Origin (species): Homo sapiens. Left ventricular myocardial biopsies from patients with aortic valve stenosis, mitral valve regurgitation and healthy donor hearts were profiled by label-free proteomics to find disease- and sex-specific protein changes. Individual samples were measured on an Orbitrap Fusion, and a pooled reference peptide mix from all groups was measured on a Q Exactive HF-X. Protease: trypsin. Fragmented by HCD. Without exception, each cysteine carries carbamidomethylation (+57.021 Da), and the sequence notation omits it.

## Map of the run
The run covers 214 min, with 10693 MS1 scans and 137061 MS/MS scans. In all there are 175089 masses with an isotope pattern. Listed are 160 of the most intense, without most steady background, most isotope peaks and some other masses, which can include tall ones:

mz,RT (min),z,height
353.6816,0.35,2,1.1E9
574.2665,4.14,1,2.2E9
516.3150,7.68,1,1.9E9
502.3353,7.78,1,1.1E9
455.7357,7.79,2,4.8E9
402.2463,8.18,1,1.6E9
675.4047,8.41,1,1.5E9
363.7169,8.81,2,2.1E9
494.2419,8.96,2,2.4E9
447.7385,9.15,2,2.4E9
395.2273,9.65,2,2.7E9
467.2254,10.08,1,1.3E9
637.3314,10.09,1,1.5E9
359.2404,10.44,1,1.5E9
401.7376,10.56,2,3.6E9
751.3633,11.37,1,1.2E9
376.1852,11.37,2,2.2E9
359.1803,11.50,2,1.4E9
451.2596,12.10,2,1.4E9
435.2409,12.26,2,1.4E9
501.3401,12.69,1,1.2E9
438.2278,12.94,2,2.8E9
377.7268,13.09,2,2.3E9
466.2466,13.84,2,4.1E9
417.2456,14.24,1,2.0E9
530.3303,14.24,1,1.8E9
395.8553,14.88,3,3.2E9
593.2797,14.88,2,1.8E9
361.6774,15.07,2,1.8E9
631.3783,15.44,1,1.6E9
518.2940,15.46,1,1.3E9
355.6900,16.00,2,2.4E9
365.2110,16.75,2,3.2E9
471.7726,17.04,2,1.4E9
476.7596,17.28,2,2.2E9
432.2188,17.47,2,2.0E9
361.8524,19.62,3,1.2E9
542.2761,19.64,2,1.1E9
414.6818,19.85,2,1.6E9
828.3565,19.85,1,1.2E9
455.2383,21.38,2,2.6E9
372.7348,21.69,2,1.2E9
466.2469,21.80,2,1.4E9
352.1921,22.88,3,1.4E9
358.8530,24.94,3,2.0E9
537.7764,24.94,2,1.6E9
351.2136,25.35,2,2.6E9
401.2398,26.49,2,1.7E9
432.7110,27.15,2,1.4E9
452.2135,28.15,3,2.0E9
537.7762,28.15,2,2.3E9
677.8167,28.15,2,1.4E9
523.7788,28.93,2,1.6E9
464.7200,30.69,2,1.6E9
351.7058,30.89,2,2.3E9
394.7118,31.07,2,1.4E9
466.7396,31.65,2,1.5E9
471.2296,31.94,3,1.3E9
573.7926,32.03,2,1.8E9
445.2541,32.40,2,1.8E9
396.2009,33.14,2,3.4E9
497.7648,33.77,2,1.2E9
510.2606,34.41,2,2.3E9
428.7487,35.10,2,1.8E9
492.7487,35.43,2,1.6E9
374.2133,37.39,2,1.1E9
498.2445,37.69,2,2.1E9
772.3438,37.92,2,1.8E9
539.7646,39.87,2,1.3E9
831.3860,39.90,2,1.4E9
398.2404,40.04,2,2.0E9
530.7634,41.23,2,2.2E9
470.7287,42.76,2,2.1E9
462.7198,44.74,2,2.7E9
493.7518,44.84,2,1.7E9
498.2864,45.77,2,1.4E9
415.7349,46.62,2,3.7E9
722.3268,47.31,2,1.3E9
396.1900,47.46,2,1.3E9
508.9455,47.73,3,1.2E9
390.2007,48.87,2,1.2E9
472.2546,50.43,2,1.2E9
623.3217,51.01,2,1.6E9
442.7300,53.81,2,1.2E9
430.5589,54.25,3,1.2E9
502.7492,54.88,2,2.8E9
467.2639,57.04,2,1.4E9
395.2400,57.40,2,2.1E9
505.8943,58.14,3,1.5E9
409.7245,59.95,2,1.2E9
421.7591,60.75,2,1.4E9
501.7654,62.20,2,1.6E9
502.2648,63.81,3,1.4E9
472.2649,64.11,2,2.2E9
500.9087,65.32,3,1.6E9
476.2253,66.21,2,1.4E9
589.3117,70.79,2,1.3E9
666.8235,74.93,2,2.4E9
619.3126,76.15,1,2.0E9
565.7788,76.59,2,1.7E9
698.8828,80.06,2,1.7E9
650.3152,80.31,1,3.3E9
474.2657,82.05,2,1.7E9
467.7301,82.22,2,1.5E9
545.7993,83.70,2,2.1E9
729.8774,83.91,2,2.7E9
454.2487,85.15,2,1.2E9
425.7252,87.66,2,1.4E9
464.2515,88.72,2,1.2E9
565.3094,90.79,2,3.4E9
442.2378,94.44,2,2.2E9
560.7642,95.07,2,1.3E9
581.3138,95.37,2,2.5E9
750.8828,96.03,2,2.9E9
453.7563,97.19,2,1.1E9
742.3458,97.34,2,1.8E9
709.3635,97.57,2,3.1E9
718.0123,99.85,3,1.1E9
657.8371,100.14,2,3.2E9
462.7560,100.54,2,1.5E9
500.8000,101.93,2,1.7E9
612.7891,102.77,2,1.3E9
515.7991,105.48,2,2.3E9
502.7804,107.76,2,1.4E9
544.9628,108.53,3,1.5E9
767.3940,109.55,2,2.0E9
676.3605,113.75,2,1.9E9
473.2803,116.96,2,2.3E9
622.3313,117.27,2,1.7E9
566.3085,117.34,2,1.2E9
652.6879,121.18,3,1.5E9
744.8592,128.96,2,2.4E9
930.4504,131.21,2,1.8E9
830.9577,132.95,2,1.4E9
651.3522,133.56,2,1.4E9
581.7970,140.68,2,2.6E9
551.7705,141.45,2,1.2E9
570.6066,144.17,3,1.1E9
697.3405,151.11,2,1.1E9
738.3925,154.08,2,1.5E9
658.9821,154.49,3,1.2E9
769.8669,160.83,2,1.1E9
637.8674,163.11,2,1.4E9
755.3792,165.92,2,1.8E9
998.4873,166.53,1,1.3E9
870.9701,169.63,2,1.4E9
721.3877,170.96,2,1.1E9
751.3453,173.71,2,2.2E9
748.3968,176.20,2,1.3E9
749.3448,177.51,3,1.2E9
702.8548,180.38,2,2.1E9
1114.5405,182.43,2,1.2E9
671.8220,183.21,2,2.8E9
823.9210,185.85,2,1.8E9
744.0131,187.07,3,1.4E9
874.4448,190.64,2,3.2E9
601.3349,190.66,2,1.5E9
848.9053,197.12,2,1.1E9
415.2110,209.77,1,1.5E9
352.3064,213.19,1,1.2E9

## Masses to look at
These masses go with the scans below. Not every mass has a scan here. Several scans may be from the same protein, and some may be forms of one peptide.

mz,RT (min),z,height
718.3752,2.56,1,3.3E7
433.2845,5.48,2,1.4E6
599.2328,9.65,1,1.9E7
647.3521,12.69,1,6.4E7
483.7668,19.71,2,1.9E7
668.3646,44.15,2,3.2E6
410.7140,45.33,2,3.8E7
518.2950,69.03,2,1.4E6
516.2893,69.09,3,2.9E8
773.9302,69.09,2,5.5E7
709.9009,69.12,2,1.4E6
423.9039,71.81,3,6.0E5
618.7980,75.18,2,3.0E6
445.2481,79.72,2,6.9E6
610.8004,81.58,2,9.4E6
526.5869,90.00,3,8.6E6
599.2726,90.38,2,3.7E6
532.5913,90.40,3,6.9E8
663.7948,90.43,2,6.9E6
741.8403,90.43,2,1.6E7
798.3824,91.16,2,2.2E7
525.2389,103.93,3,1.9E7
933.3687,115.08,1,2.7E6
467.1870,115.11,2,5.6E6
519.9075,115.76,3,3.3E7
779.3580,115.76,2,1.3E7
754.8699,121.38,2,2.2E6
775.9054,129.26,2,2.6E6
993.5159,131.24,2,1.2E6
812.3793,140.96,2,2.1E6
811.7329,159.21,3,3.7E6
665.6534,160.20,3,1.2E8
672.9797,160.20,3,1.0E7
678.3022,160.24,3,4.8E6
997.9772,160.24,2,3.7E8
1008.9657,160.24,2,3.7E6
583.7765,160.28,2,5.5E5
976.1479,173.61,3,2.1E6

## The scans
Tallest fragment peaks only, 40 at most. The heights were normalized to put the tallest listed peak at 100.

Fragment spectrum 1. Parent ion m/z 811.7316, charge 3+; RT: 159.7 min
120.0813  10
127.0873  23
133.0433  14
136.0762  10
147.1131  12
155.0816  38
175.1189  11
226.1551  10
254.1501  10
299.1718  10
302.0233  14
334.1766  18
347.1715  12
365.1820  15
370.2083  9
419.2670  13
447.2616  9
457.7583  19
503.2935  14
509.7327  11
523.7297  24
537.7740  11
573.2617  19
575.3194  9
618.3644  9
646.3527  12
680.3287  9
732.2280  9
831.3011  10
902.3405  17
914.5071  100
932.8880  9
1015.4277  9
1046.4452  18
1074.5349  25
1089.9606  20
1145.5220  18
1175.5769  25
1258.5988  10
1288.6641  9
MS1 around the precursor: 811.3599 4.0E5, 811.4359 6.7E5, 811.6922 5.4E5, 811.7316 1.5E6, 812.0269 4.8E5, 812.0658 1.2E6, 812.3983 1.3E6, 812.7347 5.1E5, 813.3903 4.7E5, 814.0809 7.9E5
Identified fragments:
175.1189  y1 +R
503.2935  y5
914.5071  y9
457.7583  y9 2+
1074.5349  y10 +C
537.7740  y10 2+
1175.5769  y11 +T
1288.6641  y12 +L
1046.4452  b8
523.7297  b8 2+
1145.5220  b9 +V
573.2617  b9 2+
1258.5988  b10 +L
680.3287  b11 2+ +T
334.1766  internal-LGY
133.0433  imm C(cam)
136.0762  imm Y
Ranked matches: {"M(ox)WNQHLGYVLTCPSNLGTGLR": "75%", "MW(ox)NQHLGYVLTCPSNLGTGLR": "10%"}
Source protein: Creatine kinase M-type (CKM, P06732)

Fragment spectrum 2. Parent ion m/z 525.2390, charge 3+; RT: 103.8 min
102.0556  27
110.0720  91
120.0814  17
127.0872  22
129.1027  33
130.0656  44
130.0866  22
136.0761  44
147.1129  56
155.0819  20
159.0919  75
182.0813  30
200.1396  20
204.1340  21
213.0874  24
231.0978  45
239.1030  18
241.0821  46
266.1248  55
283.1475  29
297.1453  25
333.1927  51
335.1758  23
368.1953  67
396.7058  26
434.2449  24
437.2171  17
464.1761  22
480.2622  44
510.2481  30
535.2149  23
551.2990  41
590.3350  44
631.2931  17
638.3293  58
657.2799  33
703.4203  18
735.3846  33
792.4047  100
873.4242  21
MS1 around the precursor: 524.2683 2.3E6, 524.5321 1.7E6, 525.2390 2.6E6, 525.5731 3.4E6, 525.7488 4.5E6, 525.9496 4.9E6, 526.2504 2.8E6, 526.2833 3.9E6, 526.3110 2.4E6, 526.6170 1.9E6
Identified fragments:
182.0813  y1 +Y
239.1030  y2 +G
266.1248  b3 +AGH
510.2481  b5 +PF
657.2799  b6 +M(ox)
110.0720  imm H
120.0814  imm F
136.0761  imm Y
159.0919  imm W
Ranked matches: {"AGHPFM(ox)WNQHLGY": "75%"}
Source protein: Creatine kinase M-type (CKM, P06732), if the peptide is right

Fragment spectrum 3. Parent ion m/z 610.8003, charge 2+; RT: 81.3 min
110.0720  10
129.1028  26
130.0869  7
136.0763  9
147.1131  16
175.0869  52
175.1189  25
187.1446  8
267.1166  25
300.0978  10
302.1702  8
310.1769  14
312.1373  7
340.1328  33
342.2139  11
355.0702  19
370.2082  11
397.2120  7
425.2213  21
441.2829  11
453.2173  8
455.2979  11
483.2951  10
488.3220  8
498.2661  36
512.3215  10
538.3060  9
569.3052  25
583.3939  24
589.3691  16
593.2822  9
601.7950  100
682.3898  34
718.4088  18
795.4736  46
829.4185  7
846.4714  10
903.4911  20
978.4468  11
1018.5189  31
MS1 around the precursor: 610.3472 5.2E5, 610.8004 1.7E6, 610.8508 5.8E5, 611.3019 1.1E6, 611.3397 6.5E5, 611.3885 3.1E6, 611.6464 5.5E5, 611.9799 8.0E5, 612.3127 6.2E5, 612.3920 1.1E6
Identified fragments:
175.1189  y1 +R
488.3220  y4 +TLV
589.3691  y5 +T
718.4088  y6 +E
846.4714  y7 +Q
903.4911  y8 +G
1018.5189  y9 +D
300.0978  b2-H2O
175.0869  a1
601.7950  precursor-H2O 2+
Ranked matches: {"W(ox)DGQETTLVR": "90%"}
Source protein: Fatty acid-binding protein, heart (FABP3, P05413)

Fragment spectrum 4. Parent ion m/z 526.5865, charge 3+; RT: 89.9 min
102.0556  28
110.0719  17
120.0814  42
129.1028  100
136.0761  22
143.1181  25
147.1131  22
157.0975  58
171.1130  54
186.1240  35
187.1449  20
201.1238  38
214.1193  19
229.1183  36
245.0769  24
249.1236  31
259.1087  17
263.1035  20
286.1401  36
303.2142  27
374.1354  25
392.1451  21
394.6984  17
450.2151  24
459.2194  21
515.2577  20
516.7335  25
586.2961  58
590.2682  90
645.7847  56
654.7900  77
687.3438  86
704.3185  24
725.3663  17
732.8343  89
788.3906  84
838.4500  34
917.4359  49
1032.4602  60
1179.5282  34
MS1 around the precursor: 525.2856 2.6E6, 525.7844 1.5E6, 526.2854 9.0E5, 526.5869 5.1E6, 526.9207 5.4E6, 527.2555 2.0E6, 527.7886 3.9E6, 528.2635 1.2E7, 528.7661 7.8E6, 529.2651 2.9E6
Identified fragments:
147.1131  y1 +K
303.2142  y2 +R
515.2577  y4 +D(-h2o)D
586.2961  y5 +A
687.3438  y6 +T
788.3906  y7 +T
394.6984  y7 2+
917.4359  y8 +E
459.2194  y8 2+
1032.4602  y9 +D
516.7335  y9 2+
1179.5282  y10 +F
590.2682  y10 2+
654.7900  y11 2+ +E
704.3185  y12 2+ +V
732.8343  y13 2+ +G
171.1130  b2 +LG
129.1028  y1-H2O
450.2151  y8-H2O 2+
645.7847  y11-H2O 2+
143.1181  a2
157.0975  internal-GV
201.1238  internal-VE-CO
229.1183  internal-VE
245.0769  internal-DE
263.1035  internal-FD
286.1401  internal-GVE
374.1354  internal-EFD-H2O
392.1451  internal-EFD
102.0556  imm E
120.0814  imm F
Ranked matches: {"LGVEFDETTAD(-h2o)DRK": "45%", "LGVEFDETTADD(-h2o)RK": "45%"}
Source protein: Fatty acid-binding protein, heart (FABP3, P05413)

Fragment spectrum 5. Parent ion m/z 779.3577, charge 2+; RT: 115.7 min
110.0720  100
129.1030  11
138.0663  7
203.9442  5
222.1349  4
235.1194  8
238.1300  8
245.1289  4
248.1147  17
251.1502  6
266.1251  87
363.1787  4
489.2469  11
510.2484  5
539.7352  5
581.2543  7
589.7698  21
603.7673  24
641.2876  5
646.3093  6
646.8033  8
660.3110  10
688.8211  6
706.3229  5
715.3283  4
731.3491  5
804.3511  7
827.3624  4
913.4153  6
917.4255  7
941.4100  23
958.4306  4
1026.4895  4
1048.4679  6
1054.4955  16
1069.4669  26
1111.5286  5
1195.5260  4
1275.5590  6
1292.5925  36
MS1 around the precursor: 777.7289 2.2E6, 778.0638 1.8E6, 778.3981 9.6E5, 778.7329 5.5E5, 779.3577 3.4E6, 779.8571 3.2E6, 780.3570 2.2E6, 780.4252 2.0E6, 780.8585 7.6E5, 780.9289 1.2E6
Identified fragments:
489.2469  y4
731.3491  y6 +NQ
917.4255  y7 +W
1048.4679  y8 +M
1292.5925  y10 +PF
646.8033  y10 2+
715.3283  y11 2+ +H
266.1251  b3 +AGH
363.1787  b4 +P
510.2484  b5 +F
641.2876  b6 +M
827.3624  b7 +W
941.4100  b8 +N
1069.4669  b9 +Q
603.7673  b10 2+ +H
660.3110  b11 2+ +L
688.8211  b12 2+ +G
1275.5590  y10-NH3
248.1147  b3-H2O
238.1300  a3
913.4153  a8
235.1194  internal-HP
245.1289  internal-PF
251.1502  internal-HL
804.3511  internal-PFMWNQ
110.0720  imm H
Ranked matches: {"AGHPFMWNQHLGY": "99%"}
Source protein: Creatine kinase M-type (CKM, P06732)

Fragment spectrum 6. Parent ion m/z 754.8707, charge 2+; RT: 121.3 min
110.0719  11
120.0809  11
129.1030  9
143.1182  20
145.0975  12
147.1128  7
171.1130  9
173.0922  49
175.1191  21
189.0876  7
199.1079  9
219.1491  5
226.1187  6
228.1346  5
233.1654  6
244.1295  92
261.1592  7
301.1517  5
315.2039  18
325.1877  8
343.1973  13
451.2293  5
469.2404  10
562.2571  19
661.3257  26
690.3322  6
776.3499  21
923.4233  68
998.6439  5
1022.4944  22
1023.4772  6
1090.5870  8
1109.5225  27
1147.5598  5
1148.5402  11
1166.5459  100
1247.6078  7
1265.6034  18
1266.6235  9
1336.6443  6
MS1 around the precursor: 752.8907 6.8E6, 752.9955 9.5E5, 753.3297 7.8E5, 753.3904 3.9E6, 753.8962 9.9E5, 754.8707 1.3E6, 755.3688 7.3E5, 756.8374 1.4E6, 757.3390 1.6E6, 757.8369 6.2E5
Identified fragments:
175.1191  y1 +R
562.2571  y5
661.3257  y6 +V
776.3499  y7 +D
923.4233  y8 +F
1022.4944  y9 +V
1109.5225  y10 +S
1166.5459  y11 +G
1265.6034  y12 +V
1336.6443  y13 +A
173.0922  b2 +TA
244.1295  b3 +A
343.1973  b4 +V
1247.6078  y12-H2O
226.1187  b3-H2O
325.1877  b4-H2O
469.2404  b6-H2O
145.0975  a2
315.2039  a4
143.1182  internal-AV-CO
171.1130  internal-AV
228.1346  internal-AVG
301.1517  internal-VSN
120.0809  imm F
Ranked matches: {"TAAVGSVFDVSNADR": "99%"}
Source protein: Creatine kinase M-type (CKM, P06732)

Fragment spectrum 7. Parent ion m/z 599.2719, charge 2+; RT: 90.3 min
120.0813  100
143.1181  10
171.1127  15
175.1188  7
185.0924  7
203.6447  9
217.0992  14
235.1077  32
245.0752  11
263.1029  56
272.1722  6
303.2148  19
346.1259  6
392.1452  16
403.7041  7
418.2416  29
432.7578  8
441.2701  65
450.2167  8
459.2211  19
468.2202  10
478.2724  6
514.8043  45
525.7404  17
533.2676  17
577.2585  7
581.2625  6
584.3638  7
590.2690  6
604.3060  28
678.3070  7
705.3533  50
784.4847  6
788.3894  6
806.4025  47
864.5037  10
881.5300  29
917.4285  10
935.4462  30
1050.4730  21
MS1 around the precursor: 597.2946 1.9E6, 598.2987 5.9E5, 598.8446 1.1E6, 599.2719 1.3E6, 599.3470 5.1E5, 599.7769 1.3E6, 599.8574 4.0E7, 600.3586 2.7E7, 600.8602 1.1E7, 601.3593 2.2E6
Identified fragments:
303.2148  y2 +RK
418.2416  y3 +D
533.2676  y4 +D
604.3060  y5 +A
705.3533  y6 +T
806.4025  y7 +T
403.7041  y7 2+
935.4462  y8 +E
1050.4730  y9 +D
525.7404  y9 2+
263.1029  b2 +FD
392.1452  b3 +E
788.3894  y7-H2O
917.4285  y8-H2O
459.2211  y8-H2O 2+
235.1077  a2
590.2690  precursor-H2O 2+
245.0752  internal-DE
346.1259  internal-DET
120.0813  imm F
Ranked matches: {"FDETTADDRK": "99%"}
Source protein: Fatty acid-binding protein, heart (FABP3, P05413)

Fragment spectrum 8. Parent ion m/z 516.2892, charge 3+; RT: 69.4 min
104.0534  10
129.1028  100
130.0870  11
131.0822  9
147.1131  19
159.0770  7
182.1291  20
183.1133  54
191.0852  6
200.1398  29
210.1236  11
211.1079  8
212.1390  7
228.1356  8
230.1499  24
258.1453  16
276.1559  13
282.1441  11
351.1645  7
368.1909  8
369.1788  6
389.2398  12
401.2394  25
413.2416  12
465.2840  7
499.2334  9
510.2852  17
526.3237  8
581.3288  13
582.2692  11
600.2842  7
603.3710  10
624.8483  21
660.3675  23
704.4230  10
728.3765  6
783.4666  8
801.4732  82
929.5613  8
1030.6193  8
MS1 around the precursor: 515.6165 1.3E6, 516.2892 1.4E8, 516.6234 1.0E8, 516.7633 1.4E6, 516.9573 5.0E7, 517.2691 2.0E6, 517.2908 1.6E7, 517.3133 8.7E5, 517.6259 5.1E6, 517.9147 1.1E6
Identified fragments:
147.1131  y1 +K
276.1559  y2 +E
389.2398  y3 +I
603.3710  y5 +TI
704.4230  y6 +T
801.4732  y7 +P
401.2394  y7 2+
929.5613  y8 +K
465.2840  y8 2+
1030.6193  y9 +T
581.3288  y10 2+ +M
624.8483  y11 2+ +S
660.3675  y12 2+ +A
228.1356  b2 +QV
129.1028  y1-H2O
130.0870  y1-NH3
258.1453  y2-H2O
783.4666  y7-H2O
210.1236  b2-H2O
211.1079  b2-NH3
282.1441  b3-NH3
368.1909  b4-H2O
369.1788  b4-NH3
499.2334  b5-H2O
600.2842  b6-H2O
728.3765  b7-H2O
200.1398  a2
510.2852  precursor-H2O 3+
131.0822  internal-AS-CO
159.0770  internal-AS
212.1390  internal-TK-H2O
230.1499  internal-TK
413.2416  internal-PTTI
526.3237  internal-PTTII
104.0534  imm M
Ranked matches: {"QVASMTKPTTIIEK": "99%"}
Source protein: Fatty acid-binding protein, heart (FABP3, P05413)

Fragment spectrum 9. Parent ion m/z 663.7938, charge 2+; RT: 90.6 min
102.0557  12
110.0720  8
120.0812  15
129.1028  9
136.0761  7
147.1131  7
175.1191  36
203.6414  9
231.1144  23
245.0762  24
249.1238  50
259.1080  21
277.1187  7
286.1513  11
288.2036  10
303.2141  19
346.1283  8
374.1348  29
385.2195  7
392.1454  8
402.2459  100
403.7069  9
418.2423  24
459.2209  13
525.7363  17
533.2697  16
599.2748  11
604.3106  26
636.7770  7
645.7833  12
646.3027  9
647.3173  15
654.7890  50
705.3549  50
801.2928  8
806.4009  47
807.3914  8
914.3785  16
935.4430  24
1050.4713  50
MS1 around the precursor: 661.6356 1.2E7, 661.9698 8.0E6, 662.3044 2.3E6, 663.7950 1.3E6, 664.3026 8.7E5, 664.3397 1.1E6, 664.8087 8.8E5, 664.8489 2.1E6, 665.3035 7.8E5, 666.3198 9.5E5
Relative to scan 7, the neutral mass is about 129.04 Da heavier. Shared peaks include that scan's y4, y5, y6, y7, y7 2+, y8, y9 and y9 2+. Shifted by that mass: scan 7's b2 to 392.1454 (b3 here).
Identified fragments:
147.1131  y1 +K
303.2141  y2 +R
418.2423  y3 +D
533.2697  y4 +D
604.3106  y5 +A
705.3549  y6 +T
806.4009  y7 +T
403.7069  y7 2+
935.4430  y8 +E
1050.4713  y9 +D
525.7363  y9 2+
599.2748  y10 2+ +F
277.1187  b2 +EF
392.1454  b3 +D
129.1028  y1-H2O
459.2209  y8-H2O 2+
259.1080  b2-H2O
374.1348  b3-H2O
102.0557  a1
249.1238  a2
654.7890  precursor-H2O 2+
245.0762  internal-DE
120.0812  imm F
Ranked matches: {"EFDETTADDRK": "99%"}
Source protein: Fatty acid-binding protein, heart (FABP3, P05413)

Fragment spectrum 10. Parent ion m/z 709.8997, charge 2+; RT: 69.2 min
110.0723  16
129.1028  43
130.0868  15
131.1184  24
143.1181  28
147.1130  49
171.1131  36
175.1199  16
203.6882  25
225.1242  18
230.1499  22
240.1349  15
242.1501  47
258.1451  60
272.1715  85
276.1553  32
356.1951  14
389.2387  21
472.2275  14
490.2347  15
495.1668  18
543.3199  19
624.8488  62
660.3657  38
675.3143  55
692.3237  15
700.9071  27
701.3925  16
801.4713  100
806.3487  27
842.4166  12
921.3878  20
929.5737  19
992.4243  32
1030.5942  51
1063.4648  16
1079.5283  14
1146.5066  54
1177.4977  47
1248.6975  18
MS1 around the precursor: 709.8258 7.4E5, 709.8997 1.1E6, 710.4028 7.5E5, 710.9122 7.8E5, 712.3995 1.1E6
Compared with scan 8, the neutral mass is about 128.06 Da lighter. The two peak together, so the shorter may have broken off the longer in the ion source. Recurring here: scan 8's y1, y2, y3, y7, y8, y11 2+ and y12 2+.
Identified fragments:
147.1130  y1 +K
276.1553  y2 +E
389.2387  y3 +I
801.4713  y7
929.5737  y8 +K
1248.6975  y11 +SMT
624.8488  y11 2+
660.3657  y12 2+ +A
171.1131  b2 +VA
258.1451  b3 +S
490.2347  b5 +MT
129.1028  y1-H2O
130.0868  y1-NH3
240.1349  b3-H2O
472.2275  b5-H2O
143.1181  a2
230.1499  a3
701.3925  precursor-NH3 2+
Ranked matches: {"VASMTKPTTIIEK": "99%"}
Source protein: Fatty acid-binding protein, heart (FABP3, P05413)

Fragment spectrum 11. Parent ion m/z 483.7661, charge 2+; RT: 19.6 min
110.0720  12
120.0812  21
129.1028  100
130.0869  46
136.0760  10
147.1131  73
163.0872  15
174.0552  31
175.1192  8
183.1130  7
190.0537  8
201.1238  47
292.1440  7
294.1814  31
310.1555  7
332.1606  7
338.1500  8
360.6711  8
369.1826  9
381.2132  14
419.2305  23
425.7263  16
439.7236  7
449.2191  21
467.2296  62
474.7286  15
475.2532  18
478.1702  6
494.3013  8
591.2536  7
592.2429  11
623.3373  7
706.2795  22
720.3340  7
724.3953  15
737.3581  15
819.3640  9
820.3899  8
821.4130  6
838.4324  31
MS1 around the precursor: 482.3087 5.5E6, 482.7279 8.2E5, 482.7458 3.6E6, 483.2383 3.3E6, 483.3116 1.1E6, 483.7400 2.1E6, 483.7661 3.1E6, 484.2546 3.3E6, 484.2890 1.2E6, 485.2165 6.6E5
Identified fragments:
147.1131  y1 +K
294.1814  y2 +F
381.2132  y3 +S
494.3013  y4 +I
623.3373  y5 +E
724.3953  y6 +T
838.4324  y7 +N
129.1028  y1-H2O
130.0869  y1-NH3
821.4130  y7-NH3
475.2532  precursor-NH3 2+
120.0812  imm F
Ranked matches: {"KNTEISFK": "99%"}
Source protein: Fatty acid-binding protein, heart (FABP3, P05413) (or a close relative)

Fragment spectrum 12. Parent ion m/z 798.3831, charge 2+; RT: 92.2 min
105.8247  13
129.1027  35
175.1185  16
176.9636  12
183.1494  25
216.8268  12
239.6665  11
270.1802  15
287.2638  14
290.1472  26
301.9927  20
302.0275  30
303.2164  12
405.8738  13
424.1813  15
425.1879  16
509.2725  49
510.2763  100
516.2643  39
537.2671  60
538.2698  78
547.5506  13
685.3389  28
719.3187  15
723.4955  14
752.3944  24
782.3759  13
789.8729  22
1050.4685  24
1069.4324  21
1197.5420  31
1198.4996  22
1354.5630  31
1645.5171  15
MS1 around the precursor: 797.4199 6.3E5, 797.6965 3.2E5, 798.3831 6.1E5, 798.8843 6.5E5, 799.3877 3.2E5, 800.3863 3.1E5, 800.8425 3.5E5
Identified fragments:
303.2164  y2 +RK
1050.4685  y9
1197.5420  y10 +F
270.1802  b3 +LGV
129.1027  y1-H2O
789.8729  precursor-NH3 2+
Ranked matches: {"LGVEFDETTADDRK": "60%", "KLGVEFDETTADDR": "20%"}
Source protein: Fatty acid-binding protein, heart (FABP3, P05413), if the peptide is right

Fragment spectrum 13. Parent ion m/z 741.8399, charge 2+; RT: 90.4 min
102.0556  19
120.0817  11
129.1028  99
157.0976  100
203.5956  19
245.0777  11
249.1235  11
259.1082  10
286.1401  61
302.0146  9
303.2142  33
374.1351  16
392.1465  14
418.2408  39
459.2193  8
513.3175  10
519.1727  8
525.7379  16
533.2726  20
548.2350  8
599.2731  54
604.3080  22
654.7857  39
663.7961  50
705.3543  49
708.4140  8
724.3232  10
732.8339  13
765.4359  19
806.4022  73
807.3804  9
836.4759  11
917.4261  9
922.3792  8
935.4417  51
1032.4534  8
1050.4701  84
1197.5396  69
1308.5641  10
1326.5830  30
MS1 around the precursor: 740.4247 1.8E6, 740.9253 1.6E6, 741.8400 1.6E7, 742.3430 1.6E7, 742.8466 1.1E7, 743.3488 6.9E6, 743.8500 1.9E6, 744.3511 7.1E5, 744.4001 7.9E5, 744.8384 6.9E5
Relative to scan 9, this peptide measures about 156.09 Da heavier. The two peak together, so the shorter may have broken off the longer in the ion source. Shared peaks include that scan's y4, y5, y6, y7, y8, y9, y9 2+ and y10 2+. Shifted by that mass: that scan's b3 to 548.2350 (b5 here).
Identified fragments:
303.2142  y2 +RK
418.2408  y3 +D
533.2726  y4 +D
604.3080  y5 +A
705.3543  y6 +T
806.4022  y7 +T
935.4417  y8 +E
1050.4701  y9 +D
525.7379  y9 2+
1197.5396  y10 +F
599.2731  y10 2+
1326.5830  y11 +E
663.7961  y11 2+
157.0976  b2 +GV
286.1401  b3 +E
548.2350  b5 +FD
917.4261  y8-H2O
459.2193  y8-H2O 2+
1032.4534  y9-H2O
1308.5641  y11-H2O
654.7857  y11-H2O 2+
129.1028  a2
732.8339  precursor-H2O 2+
245.0777  internal-DE
374.1351  internal-EFD-H2O
392.1465  internal-EFD
102.0556  imm E
120.0817  imm F
Ranked matches: {"GVEFDETTADDRK": "99%"}
Source protein: Fatty acid-binding protein, heart (FABP3, P05413)

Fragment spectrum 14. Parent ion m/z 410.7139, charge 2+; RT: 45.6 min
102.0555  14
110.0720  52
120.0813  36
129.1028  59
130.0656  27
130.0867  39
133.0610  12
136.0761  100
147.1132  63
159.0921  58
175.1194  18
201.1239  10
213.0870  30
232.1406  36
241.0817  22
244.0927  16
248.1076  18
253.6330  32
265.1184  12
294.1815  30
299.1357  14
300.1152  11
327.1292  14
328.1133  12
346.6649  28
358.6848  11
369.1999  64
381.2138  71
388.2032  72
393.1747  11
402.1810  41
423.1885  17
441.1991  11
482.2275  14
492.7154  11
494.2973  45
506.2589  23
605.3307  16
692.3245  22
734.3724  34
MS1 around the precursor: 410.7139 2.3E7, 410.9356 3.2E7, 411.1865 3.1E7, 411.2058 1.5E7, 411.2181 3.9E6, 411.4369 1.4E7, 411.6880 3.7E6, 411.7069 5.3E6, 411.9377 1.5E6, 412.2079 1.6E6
Relative to scan 11, the neutral mass is about 146.10 Da lighter. Recurring here: scan 11's y1, y2, y3 and y4.
Identified fragments:
147.1132  y1 +K
294.1815  y2 +F
381.2138  y3 +S
494.2973  y4 +I
605.3307  y5 +E(-h2o)
327.1292  b3 +NTE(-h2o)
129.1028  y1-H2O
130.0867  y1-NH3
423.1885  b4-NH3
299.1357  a3
120.0813  imm F
Ranked matches: {"NTE(-h2o)ISFK": "65%", "NT(-h2o)EISFK": "20%"}
Source protein: Fatty acid-binding protein, heart (FABP3, P05413) (or a close relative)

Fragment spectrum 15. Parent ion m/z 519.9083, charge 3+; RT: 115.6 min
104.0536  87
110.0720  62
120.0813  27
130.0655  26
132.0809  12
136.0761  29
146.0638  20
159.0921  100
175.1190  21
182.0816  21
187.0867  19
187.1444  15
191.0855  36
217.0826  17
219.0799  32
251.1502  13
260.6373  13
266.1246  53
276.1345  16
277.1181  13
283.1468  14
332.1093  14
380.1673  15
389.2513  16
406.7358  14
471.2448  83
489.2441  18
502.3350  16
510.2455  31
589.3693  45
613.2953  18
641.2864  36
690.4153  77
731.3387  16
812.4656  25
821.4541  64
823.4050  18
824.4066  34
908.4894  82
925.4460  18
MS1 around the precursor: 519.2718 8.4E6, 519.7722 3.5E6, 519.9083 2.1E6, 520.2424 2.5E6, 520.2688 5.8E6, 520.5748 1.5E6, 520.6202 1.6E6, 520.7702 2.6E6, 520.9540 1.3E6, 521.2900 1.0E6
Same neutral mass as scan 5, in a different charge state and at about the same time. Shared peaks include scan 5's b3, b5, b6, y4 and y6.
Identified fragments:
182.0816  y1 +Y
489.2441  y4 +HLG
731.3387  y6 +NQ
266.1246  b3 +AGH
510.2455  b5 +PF
641.2864  b6 +M
613.2953  a6
380.1673  internal-NQH
104.0536  imm M
110.0720  imm H
120.0813  imm F
136.0761  imm Y
159.0921  imm W
Ranked matches: {"AGHPFMWNQHLGY": "99%"}
Source protein: Creatine kinase M-type (CKM, P06732)

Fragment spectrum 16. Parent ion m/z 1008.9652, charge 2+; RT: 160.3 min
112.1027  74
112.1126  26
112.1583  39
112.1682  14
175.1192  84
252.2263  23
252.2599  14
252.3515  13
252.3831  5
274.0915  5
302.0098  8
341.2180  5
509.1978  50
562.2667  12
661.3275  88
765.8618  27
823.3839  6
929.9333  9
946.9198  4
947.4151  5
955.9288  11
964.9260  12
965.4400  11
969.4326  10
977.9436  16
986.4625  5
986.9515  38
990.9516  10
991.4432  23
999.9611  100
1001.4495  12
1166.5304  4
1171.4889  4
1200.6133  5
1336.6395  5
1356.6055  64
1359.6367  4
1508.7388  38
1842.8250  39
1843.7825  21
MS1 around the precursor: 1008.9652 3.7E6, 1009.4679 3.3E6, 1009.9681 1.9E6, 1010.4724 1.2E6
Identified fragments:
175.1192  y1 +R
661.3275  y6
1508.7388  y15
823.3839  y16 2+ +D(na)
929.9333  y19 2+ +GGV
509.1978  b6
1356.6055  b15
1842.8250  b20
999.9611  precursor-H2O 2+
Ranked matches: {"GTGGVDTAAVGSVFDVSNADR + a sodium ion in place of a proton (+21.982 Da) (site open)": "40%"}
Source protein: Creatine kinase M-type (CKM, P06732), if the peptide is right

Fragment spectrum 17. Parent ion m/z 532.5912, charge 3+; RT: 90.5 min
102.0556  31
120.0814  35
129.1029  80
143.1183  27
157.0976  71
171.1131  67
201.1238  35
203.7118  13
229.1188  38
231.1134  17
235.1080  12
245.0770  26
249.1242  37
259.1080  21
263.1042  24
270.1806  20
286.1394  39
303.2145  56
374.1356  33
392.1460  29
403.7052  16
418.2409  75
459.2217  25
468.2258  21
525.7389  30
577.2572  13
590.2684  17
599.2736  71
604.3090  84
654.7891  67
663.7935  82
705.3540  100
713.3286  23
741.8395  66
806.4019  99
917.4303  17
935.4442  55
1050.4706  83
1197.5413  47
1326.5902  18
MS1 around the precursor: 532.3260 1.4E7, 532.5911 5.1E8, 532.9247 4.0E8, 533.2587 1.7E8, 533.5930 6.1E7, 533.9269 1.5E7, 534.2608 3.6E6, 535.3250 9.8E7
Against scan 13, this peptide measures about 113.09 Da heavier. The two peak together, so the shorter may have broken off the longer in the ion source. Shared peaks include scan 13's y7, y8, y9, y9 2+, y10, y10 2+, y11 and y11 2+. Moved by the same mass: that scan's b2 to 270.1806 (b3 here).
Identified fragments:
303.2145  y2 +RK
418.2409  y3 +D
604.3090  y5 +AD
705.3540  y6 +T
806.4019  y7 +T
403.7052  y7 2+
935.4442  y8 +E
468.2258  y8 2+
1050.4706  y9 +D
525.7389  y9 2+
1197.5413  y10 +F
599.2736  y10 2+
1326.5902  y11 +E
663.7935  y11 2+
713.3286  y12 2+ +V
741.8395  y13 2+ +G
171.1131  b2 +LG
270.1806  b3 +V
129.1029  y1-H2O
917.4303  y8-H2O
459.2217  y8-H2O 2+
590.2684  y10-H2O 2+
654.7891  y11-H2O 2+
143.1183  a2
157.0976  internal-GV
201.1238  internal-VE-CO
229.1188  internal-VE
235.1080  internal-FD-CO
245.0770  internal-DE
263.1042  internal-FD
286.1394  internal-GVE
374.1356  internal-EFD-H2O
392.1460  internal-EFD
102.0556  imm E
120.0814  imm F
Ranked matches: {"LGVEFDETTADDRK": "99%"}
Source protein: Fatty acid-binding protein, heart (FABP3, P05413)

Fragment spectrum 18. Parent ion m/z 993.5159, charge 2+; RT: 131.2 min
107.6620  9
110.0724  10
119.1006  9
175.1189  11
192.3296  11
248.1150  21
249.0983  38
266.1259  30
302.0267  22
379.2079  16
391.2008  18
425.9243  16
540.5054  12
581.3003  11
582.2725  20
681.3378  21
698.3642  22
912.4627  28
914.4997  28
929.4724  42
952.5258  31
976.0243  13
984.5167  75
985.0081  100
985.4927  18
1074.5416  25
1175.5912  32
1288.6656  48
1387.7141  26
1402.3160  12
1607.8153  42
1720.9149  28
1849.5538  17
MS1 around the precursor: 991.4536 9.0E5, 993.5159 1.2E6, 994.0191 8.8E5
Identified fragments:
175.1189  y1 +R
914.4997  y9
1074.5416  y10 +C
1175.5912  y11 +T
1288.6656  y12 +L
1387.7141  y13 +V
1607.8153  y15 +GY
1720.9149  y16 +L
929.4724  y17 2+ +H
266.1259  b2 +QH
379.2079  b3 +L
698.3642  b6 +GYV
248.1150  b2-H2O
249.0983  b2-NH3
582.2725  b5-NH3
681.3378  b6-NH3
984.5167  precursor-H2O 2+
985.0081  precursor-NH3 2+
110.0724  imm H
Ranked matches: {"QHLGYVLTCPSNLGTGLR": "99%"}
Source protein: Creatine kinase M-type (CKM, P06732)

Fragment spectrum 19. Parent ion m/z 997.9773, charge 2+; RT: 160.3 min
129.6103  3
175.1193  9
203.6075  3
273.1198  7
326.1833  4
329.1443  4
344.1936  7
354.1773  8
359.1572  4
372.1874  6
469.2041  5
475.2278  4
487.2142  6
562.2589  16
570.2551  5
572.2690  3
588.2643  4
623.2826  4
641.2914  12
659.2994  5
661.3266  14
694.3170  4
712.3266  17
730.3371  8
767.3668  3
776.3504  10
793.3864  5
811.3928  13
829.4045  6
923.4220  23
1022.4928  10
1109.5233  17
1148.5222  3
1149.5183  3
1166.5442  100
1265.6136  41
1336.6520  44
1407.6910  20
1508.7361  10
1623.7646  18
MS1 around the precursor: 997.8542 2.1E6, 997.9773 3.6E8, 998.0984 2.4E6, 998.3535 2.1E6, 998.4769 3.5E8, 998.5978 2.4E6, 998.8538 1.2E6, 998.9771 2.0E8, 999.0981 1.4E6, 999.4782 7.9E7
Against scan 6, this peptide measures about 486.21 Da heavier. Recurring here: that scan's y6, y7, y8, y9, y10, y11, y12 and y13. Shifted by that mass: that scan's b2 to 659.2994 (b8 here), b3 to 730.3371 (b9 here), b4 to 829.4045 (b10 here).
Identified fragments:
175.1193  y1 +R
475.2278  y4 +NAD
562.2589  y5 +S
661.3266  y6 +V
776.3504  y7 +D
923.4220  y8 +F
1022.4928  y9 +V
1109.5233  y10 +S
1166.5442  y11 +G
1265.6136  y12 +V
1336.6520  y13 +A
1407.6910  y14 +A
1508.7361  y15 +T
1623.7646  y16 +D
273.1198  b4
372.1874  b5 +V
487.2142  b6 +D
588.2643  b7 +T
659.2994  b8 +A
730.3371  b9 +A
829.4045  b10 +V
1149.5183  y11-NH3
354.1773  b5-H2O
469.2041  b6-H2O
570.2551  b7-H2O
641.2914  b8-H2O
712.3266  b9-H2O
811.3928  b10-H2O
344.1936  a5
329.1443  internal-GGVD
359.1572  internal-DTAA
Ranked matches: {"GTGGVDTAAVGSVFDVSNADR": "99%"}
Source protein: Creatine kinase M-type (CKM, P06732)

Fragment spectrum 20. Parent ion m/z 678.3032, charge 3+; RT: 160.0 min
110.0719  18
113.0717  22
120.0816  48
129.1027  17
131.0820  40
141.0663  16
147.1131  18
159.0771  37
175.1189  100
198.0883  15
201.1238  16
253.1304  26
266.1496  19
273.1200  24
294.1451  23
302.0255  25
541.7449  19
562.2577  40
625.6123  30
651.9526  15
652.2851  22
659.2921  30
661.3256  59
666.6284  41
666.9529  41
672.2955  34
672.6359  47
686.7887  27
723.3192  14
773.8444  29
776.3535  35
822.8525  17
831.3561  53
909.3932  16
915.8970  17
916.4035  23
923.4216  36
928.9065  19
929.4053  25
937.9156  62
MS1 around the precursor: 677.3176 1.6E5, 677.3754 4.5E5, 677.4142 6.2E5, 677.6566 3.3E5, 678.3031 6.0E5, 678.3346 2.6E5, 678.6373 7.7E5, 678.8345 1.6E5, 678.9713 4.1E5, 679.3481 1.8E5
Identified fragments: no ion series assigned
Ranked matches: unidentified

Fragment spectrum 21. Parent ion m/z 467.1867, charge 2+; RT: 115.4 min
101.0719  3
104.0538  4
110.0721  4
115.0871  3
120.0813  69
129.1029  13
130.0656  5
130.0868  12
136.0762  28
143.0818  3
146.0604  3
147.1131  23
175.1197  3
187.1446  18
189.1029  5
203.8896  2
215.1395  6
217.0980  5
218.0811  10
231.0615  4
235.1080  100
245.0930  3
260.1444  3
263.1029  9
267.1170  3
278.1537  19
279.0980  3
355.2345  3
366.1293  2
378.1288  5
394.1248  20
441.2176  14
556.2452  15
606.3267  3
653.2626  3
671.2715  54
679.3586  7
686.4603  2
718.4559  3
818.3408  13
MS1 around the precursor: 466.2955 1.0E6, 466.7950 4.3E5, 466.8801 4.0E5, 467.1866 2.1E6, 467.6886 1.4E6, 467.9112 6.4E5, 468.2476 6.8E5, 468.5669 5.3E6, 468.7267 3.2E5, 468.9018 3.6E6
Identified fragments:
147.1131  y1 +K
278.1537  y2 +M
441.2176  y3 +Y
556.2452  y4 +D
671.2715  y5 +D
818.3408  y6 +F
263.1029  b2 +N(deam)F
378.1288  b3 +D
129.1029  y1-H2O
130.0868  y1-NH3
260.1444  y2-H2O
653.2626  y5-H2O
245.0930  b2-H2O
235.1080  a2
231.0615  internal-DD
279.0980  internal-DY
394.1248  internal-DDY
104.0538  imm M
120.0813  imm F
136.0762  imm Y
Ranked matches: {"N(deam)FDDYMK": "99%"}
Source protein: Fatty acid-binding protein, heart (FABP3, P05413) (or a close relative)

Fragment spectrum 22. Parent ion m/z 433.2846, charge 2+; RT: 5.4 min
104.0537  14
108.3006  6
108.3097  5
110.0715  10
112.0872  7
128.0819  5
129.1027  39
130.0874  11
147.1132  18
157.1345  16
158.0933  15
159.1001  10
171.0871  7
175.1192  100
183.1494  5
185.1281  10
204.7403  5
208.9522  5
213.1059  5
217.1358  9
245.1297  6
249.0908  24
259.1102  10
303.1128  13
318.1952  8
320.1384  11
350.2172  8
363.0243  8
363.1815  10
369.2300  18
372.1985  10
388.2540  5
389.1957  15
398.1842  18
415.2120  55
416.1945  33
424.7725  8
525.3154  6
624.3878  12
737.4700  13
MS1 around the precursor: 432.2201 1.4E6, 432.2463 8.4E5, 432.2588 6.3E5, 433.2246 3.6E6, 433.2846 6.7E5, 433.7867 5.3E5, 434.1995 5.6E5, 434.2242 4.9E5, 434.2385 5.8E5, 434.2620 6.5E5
Identified fragments:
147.1132  y1 +K
388.2540  y3 +LQ
525.3154  y4 +H
624.3878  y5 +V
737.4700  y6 +L
369.2300  y6 2+
129.1027  y1-H2O
130.0874  y1-NH3
424.7725  precursor-NH3 2+
110.0715  imm H
Ranked matches: {"KLVHLQK": "98%"}
Source protein: Fatty acid-binding protein, heart (FABP3, P05413) (or a close relative)

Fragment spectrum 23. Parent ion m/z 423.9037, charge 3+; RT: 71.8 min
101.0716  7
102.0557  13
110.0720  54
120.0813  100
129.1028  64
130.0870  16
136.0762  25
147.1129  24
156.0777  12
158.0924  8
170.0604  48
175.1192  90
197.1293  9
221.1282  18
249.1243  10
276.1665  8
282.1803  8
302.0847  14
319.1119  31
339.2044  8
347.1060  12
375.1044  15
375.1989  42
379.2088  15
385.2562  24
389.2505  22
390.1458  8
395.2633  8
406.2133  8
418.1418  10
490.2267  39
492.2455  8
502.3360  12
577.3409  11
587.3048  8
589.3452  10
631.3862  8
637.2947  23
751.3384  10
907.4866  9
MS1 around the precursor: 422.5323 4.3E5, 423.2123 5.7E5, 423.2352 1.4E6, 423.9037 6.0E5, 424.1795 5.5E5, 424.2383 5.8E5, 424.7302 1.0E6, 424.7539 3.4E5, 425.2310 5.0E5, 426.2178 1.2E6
Identified fragments:
175.1192  y1 +R
276.1665  y2 +T
389.2505  y3 +L
502.3360  y4 +I
907.4866  y7 +FEE
158.0924  y1-NH3
751.3384  b6-NH3
102.0557  imm E
110.0720  imm H
120.0813  imm F
Ranked matches: {"HPKFEEILTR": "99%"}
Source protein: Creatine kinase M-type (CKM, P06732)

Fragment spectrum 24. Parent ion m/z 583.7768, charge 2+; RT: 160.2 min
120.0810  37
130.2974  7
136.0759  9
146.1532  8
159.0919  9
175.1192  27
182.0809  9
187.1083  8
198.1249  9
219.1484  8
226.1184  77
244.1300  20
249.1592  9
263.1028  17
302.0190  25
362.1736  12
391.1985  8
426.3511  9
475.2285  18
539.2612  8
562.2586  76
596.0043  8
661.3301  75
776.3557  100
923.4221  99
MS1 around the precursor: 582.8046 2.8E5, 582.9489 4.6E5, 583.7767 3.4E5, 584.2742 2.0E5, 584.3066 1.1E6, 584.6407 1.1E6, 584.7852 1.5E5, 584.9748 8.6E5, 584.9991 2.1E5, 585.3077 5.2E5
Compared with scan 6, the neutral mass is about 342.19 Da lighter. Shared peaks include that scan's y1, y5, y6, y7 and y8.
Identified fragments:
175.1192  y1 +R
475.2285  y4 +NAD
562.2586  y5 +S
661.3301  y6 +V
776.3557  y7 +D
923.4221  y8 +F
244.1300  b3 +GSV
391.1985  b4 +F
226.1184  b3-H2O
187.1083  internal-SV
263.1028  internal-FD
362.1736  internal-VFD
120.0810  imm F
Ranked matches: {"GSVFDVSNADR": "99%"}
Source protein: Creatine kinase M-type (CKM, P06732)

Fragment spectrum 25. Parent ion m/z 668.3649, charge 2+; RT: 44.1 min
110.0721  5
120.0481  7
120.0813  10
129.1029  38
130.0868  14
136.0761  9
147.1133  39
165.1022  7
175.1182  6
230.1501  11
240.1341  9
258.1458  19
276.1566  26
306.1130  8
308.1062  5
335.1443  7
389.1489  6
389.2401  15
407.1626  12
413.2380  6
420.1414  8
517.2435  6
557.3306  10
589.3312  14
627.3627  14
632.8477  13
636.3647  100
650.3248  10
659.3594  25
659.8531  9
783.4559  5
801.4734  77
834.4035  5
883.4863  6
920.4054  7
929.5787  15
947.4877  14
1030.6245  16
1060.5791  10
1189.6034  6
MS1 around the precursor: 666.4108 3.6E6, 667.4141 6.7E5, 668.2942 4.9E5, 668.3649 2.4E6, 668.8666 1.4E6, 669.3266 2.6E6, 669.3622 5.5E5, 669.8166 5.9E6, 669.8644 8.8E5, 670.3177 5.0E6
Against scan 10, the neutral mass is about 83.07 Da lighter. The peaks in common include that scan's y1, y2, y3, y7 and y8. Moved by the same mass: that scan's b5 to 407.1626 (b4 here).
Identified fragments:
147.1133  y1 +K
276.1566  y2 +E
389.2401  y3 +I
801.4734  y7
929.5787  y8 +K
1030.6245  y9 +T
589.3312  y10 2+ +M(ox)
632.8477  y11 2+ +S
306.1130  b3 +ASM(ox)
407.1626  b4 +T
834.4035  b8
947.4877  b9 +I
1060.5791  b10 +I
1189.6034  b11 +E
129.1029  y1-H2O
130.0868  y1-NH3
258.1458  y2-H2O
783.4559  y7-H2O
557.3306  y10-CH4SO 2+
389.1489  b4-H2O
517.2435  b5-H2O
883.4863  b9-CH4SO
636.3647  precursor-CH4SO 2+
659.3594  precursor-H2O 2+
659.8531  precursor-NH3 2+
230.1501  internal-TK
413.2380  internal-PTTI
Ranked matches: {"ASM(ox)TKPTTIIEK": "99%"}
Source protein: Fatty acid-binding protein, heart (FABP3, P05413)

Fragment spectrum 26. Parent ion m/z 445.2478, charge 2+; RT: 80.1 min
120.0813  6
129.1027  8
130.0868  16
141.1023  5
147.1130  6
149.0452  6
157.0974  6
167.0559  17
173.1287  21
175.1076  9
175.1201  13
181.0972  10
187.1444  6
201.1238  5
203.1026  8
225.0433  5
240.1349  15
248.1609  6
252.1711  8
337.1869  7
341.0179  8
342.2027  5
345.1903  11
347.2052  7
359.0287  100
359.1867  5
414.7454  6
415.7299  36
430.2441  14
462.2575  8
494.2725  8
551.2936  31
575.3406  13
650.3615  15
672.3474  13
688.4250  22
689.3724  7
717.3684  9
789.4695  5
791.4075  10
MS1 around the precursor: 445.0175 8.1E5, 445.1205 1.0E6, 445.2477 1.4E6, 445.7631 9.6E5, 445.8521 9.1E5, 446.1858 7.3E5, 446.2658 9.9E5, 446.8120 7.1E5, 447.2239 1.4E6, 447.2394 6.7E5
Identified fragments: no ion series assigned
Ranked matches: unidentified

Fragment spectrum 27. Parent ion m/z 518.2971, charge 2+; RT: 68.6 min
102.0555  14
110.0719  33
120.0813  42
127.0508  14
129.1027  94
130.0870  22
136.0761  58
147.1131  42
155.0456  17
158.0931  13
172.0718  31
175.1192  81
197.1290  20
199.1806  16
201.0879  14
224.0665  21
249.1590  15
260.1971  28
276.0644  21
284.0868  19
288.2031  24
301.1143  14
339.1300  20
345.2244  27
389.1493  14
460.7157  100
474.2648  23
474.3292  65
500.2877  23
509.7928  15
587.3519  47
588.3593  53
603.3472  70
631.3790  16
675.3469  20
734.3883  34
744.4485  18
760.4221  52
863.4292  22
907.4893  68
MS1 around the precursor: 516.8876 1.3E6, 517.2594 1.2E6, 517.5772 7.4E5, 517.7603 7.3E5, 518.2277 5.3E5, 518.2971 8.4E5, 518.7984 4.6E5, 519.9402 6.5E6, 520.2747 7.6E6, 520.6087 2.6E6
Identified fragments:
175.1192  y1 +R
631.3790  y5
907.4893  y7 +FE
760.4221  b6
158.0931  y1-NH3
102.0555  imm E
120.0813  imm F
Ranked matches: {"KFEEILTR": "98%"}
Source protein: Creatine kinase M-type (CKM, P06732)

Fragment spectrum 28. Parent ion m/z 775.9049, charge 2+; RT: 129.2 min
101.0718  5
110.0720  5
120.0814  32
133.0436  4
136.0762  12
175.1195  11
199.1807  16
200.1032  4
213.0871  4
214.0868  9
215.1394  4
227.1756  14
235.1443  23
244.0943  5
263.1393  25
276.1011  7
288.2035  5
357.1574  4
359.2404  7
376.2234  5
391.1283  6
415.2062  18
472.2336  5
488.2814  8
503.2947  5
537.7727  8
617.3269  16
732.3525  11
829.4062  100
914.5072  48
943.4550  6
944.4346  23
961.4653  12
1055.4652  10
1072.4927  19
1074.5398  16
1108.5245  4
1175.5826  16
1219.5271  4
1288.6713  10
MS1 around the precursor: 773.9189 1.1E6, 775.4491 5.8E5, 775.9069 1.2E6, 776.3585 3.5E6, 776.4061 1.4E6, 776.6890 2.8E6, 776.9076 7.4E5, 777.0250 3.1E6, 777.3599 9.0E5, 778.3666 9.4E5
Compared with scan 18, this peptide measures about 435.22 Da lighter. Shared peaks include scan 18's y1, y9, y10, y11 and y12. Moved by the same mass: scan 18's b6 to 263.1393 (b2 here).
Identified fragments:
175.1195  y1 +R
288.2035  y2 +L
503.2947  y5 +GTG
914.5072  y9
1074.5398  y10 +C
537.7727  y10 2+
1175.5826  y11 +T
1288.6713  y12 +L
263.1393  b2 +YV
376.2234  b3 +L
235.1443  a2
133.0436  imm C(cam)
136.0762  imm Y
Ranked matches: {"YVLTCPSNLGTGLR": "99%"}
Source protein: Creatine kinase M-type (CKM, P06732)

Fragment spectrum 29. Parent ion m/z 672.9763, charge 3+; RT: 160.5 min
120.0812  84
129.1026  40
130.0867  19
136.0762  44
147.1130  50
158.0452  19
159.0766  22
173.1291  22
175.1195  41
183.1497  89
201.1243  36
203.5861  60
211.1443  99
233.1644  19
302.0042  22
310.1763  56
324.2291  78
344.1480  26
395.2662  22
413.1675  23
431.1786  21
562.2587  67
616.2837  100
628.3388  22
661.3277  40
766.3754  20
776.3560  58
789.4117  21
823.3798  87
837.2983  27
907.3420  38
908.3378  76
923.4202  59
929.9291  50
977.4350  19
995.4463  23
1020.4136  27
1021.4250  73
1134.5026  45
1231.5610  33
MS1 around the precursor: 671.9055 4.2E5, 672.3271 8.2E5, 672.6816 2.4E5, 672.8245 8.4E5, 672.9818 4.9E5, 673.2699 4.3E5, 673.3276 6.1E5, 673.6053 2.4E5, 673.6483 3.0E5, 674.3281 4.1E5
Identified fragments:
175.1195  y1 +R
562.2587  y5
661.3277  y6 +V
776.3560  y7 +D
923.4202  y8 +F
823.3798  y16 2+
929.9291  y19 2+ +GGV
159.0766  b2 +GT
995.4463  b12
977.4350  b12-H2O
120.0812  imm F
Ranked matches: {"GTGGVDTAAVGSVFDVSNADR and a sodium ion in place of a proton (+21.982 Da), position not fixed by the fragments": "40%"}
Source protein: Creatine kinase M-type (CKM, P06732), if the peptide is right

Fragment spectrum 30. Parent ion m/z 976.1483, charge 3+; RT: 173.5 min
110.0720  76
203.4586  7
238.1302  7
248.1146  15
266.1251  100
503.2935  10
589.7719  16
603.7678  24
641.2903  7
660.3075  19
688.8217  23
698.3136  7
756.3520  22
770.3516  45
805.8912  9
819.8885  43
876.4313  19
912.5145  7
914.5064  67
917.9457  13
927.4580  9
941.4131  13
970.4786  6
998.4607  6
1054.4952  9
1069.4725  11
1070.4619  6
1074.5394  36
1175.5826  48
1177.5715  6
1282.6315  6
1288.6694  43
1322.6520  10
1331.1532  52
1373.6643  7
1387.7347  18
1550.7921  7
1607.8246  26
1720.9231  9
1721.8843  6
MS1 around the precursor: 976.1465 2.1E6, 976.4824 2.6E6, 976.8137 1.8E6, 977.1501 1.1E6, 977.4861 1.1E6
Against scan 18, the neutral mass is about 940.41 Da heavier. Recurring here: scan 18's y9, y10, y11, y12, y13, y15 and y16.
Identified fragments:
503.2935  y5
914.5064  y9
1074.5394  y10 +C
1175.5826  y11 +T
1288.6694  y12 +L
1387.7347  y13 +V
1550.7921  y14 +Y
1607.8246  y15 +G
1720.9231  y16 +L
1282.6315  y22 2+
1331.1532  y23 2+ +P
266.1251  b3 +AGH
641.2903  b6 +PFM
941.4131  b8 +WN
1069.4725  b9 +Q
603.7678  b10 2+ +H
660.3075  b11 2+ +L
688.8217  b12 2+ +G
770.3516  b13 2+ +Y
819.8885  b14 2+ +V
876.4313  b15 2+ +L
1322.6520  y23-NH3 2+
248.1146  b3-H2O
917.9457  b16-H2O 2+
998.4607  b17-NH3 2+
238.1302  a3
970.4786  precursor-NH3 3+
110.0720  imm H
Ranked matches: {"AGHPFMWNQHLGYVLTCPSNLGTGLR": "99%"}
Source protein: Creatine kinase M-type (CKM, P06732)

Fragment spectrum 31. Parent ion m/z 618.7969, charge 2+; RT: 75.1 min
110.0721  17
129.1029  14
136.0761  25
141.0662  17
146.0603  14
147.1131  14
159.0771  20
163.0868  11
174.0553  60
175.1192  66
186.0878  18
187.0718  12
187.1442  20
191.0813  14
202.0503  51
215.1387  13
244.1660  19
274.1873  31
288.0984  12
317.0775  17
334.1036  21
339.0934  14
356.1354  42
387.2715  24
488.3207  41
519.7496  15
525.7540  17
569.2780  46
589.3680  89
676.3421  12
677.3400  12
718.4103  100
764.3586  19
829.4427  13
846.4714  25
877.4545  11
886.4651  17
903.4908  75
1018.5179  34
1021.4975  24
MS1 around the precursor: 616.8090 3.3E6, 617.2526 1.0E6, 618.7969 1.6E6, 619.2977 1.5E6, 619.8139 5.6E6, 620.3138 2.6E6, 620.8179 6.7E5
Relative to scan 3, this peptide measures about 15.99 Da heavier. Shared peaks include scan 3's y1, y4, y5, y6, y7, y8 and y9.
Identified fragments:
175.1192  y1 +R
274.1873  y2 +V
387.2715  y3 +L
488.3207  y4 +T
589.3680  y5 +T
718.4103  y6 +E
846.4714  y7 +Q
903.4908  y8 +G
1018.5179  y9 +D
334.1036  b2 +W(diox)D
829.4427  y7-NH3
886.4651  y8-NH3
191.0813  a1
186.0878  internal-GQ
187.1442  internal-TL-CO
215.1387  internal-TL
Ranked matches: {"W(diox)DGQETTLVR": "90%"}
Source protein: Fatty acid-binding protein, heart (FABP3, P05413)

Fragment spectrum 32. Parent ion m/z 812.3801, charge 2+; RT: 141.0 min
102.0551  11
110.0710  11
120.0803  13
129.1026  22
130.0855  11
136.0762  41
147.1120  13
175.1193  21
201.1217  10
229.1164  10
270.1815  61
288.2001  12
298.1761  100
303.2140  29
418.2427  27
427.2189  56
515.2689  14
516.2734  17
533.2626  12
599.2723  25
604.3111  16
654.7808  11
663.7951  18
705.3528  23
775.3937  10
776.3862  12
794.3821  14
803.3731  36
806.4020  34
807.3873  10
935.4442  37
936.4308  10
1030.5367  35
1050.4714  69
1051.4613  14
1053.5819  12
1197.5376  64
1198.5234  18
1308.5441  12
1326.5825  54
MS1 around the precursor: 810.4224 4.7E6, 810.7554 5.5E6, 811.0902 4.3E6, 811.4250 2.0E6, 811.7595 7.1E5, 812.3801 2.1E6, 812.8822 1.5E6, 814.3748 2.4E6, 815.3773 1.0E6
Compared with scan 17, this peptide measures about 27.99 Da heavier. Shared peaks include that scan's y6, y7, y8, y9, y10, y10 2+, y11 and y11 2+. Shifted by that mass: that scan's b3 to 298.1761.
Identified fragments:
147.1120  y1 +K
303.2140  y2 +R
418.2427  y3 +D
533.2626  y4 +D
604.3111  y5 +A
705.3528  y6 +T
806.4020  y7 +T
935.4442  y8 +E
1050.4714  y9 +D
1197.5376  y10 +F
599.2723  y10 2+
1326.5825  y11 +E
663.7951  y11 2+
298.1761  b3 +(fo)-LGV
427.2189  b4 +E
129.1026  y1-H2O
130.0855  y1-NH3
270.1815  a3
803.3731  precursor-H2O 2+
201.1217  internal-VE-CO
229.1164  internal-VE
102.0551  imm E
120.0803  imm F
Ranked matches: {"(fo)-LGVEFDETTADDRK": "90%"}
Source protein: Fatty acid-binding protein, heart (FABP3, P05413)

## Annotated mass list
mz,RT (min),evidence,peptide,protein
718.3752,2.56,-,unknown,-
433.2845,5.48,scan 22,KLVHLQK,FABP3 (or a close relative)
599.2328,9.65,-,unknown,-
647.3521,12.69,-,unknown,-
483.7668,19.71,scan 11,KNTEISFK,FABP3 (or a close relative)
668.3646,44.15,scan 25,ASM(ox)TKPTTIIEK,FABP3
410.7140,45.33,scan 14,NTE(-h2o)ISFK (site uncertain),FABP3 (or a close relative)
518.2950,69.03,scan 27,KFEEILTR,CKM
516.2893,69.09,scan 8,QVASMTKPTTIIEK,FABP3
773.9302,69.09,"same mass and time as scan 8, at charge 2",QVASMTKPTTIIEK,FABP3
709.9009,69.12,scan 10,VASMTKPTTIIEK,FABP3
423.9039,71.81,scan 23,HPKFEEILTR,CKM
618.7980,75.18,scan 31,W(diox)DGQETTLVR,FABP3
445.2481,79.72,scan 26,unknown,-
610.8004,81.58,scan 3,W(ox)DGQETTLVR,FABP3
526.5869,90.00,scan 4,LGVEFDETTAD(-h2o)DRK (site uncertain),FABP3
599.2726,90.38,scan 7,FDETTADDRK,FABP3
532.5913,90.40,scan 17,LGVEFDETTADDRK,FABP3
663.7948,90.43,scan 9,EFDETTADDRK,FABP3
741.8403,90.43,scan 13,GVEFDETTADDRK,FABP3
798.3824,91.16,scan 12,LGVEFDETTADDRK (uncertain),"FABP3, if the peptide is right"
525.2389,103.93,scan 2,AGHPFM(ox)WNQHLGY (uncertain),"CKM, if the peptide is right"
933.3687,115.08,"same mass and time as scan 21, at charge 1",N(deam)FDDYMK,FABP3 (or a close relative)
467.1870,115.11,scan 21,N(deam)FDDYMK,FABP3 (or a close relative)
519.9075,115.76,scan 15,AGHPFMWNQHLGY,CKM
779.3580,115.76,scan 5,AGHPFMWNQHLGY,CKM
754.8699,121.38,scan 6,TAAVGSVFDVSNADR,CKM
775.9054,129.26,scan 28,YVLTCPSNLGTGLR,CKM
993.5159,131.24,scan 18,QHLGYVLTCPSNLGTGLR,CKM
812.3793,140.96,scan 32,(fo)-LGVEFDETTADDRK,FABP3
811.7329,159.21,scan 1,M(ox)WNQHLGYVLTCPSNLGTGLR (site uncertain),CKM
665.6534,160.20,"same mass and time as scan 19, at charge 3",GTGGVDTAAVGSVFDVSNADR,CKM
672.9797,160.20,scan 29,"GTGGVDTAAVGSVFDVSNADR and a sodium ion in place of a proton (+21.982 Da), position not fixed by the fragments (only a guess)","CKM, if the peptide is right"
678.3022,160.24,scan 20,unknown,-
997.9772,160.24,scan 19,GTGGVDTAAVGSVFDVSNADR,CKM
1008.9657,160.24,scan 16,"GTGGVDTAAVGSVFDVSNADR, carrying a sodium ion in place of a proton (+21.982 Da) at an undetermined site (only a guess)","CKM, if the peptide is right"
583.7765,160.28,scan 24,GSVFDVSNADR,CKM
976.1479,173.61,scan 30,AGHPFMWNQHLGYVLTCPSNLGTGLR,CKM

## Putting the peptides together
- Scans 1, 5, 6, 15, 18, 19, 23, 24, 27, 28 and 30: 10 peptides of Creatine kinase M-type (CKM, P06732). These scans cover residues 267-292, 305-314 and 321-341 of its 381 residues. Scans 2, 16 and 29 may belong here too.
- Scans 3, 4, 7, 8, 9, 10, 11, 13, 14, 17, 21, 22, 25, 31 and 32: 12 peptides of Fatty acid-binding protein, heart (FABP3, P05413). These scans cover residues 16-22, 32-45, 59-80 and 91-107 of its 133 residues. 4 of the peptides could also come from a close relative. Scan 12 may belong here too.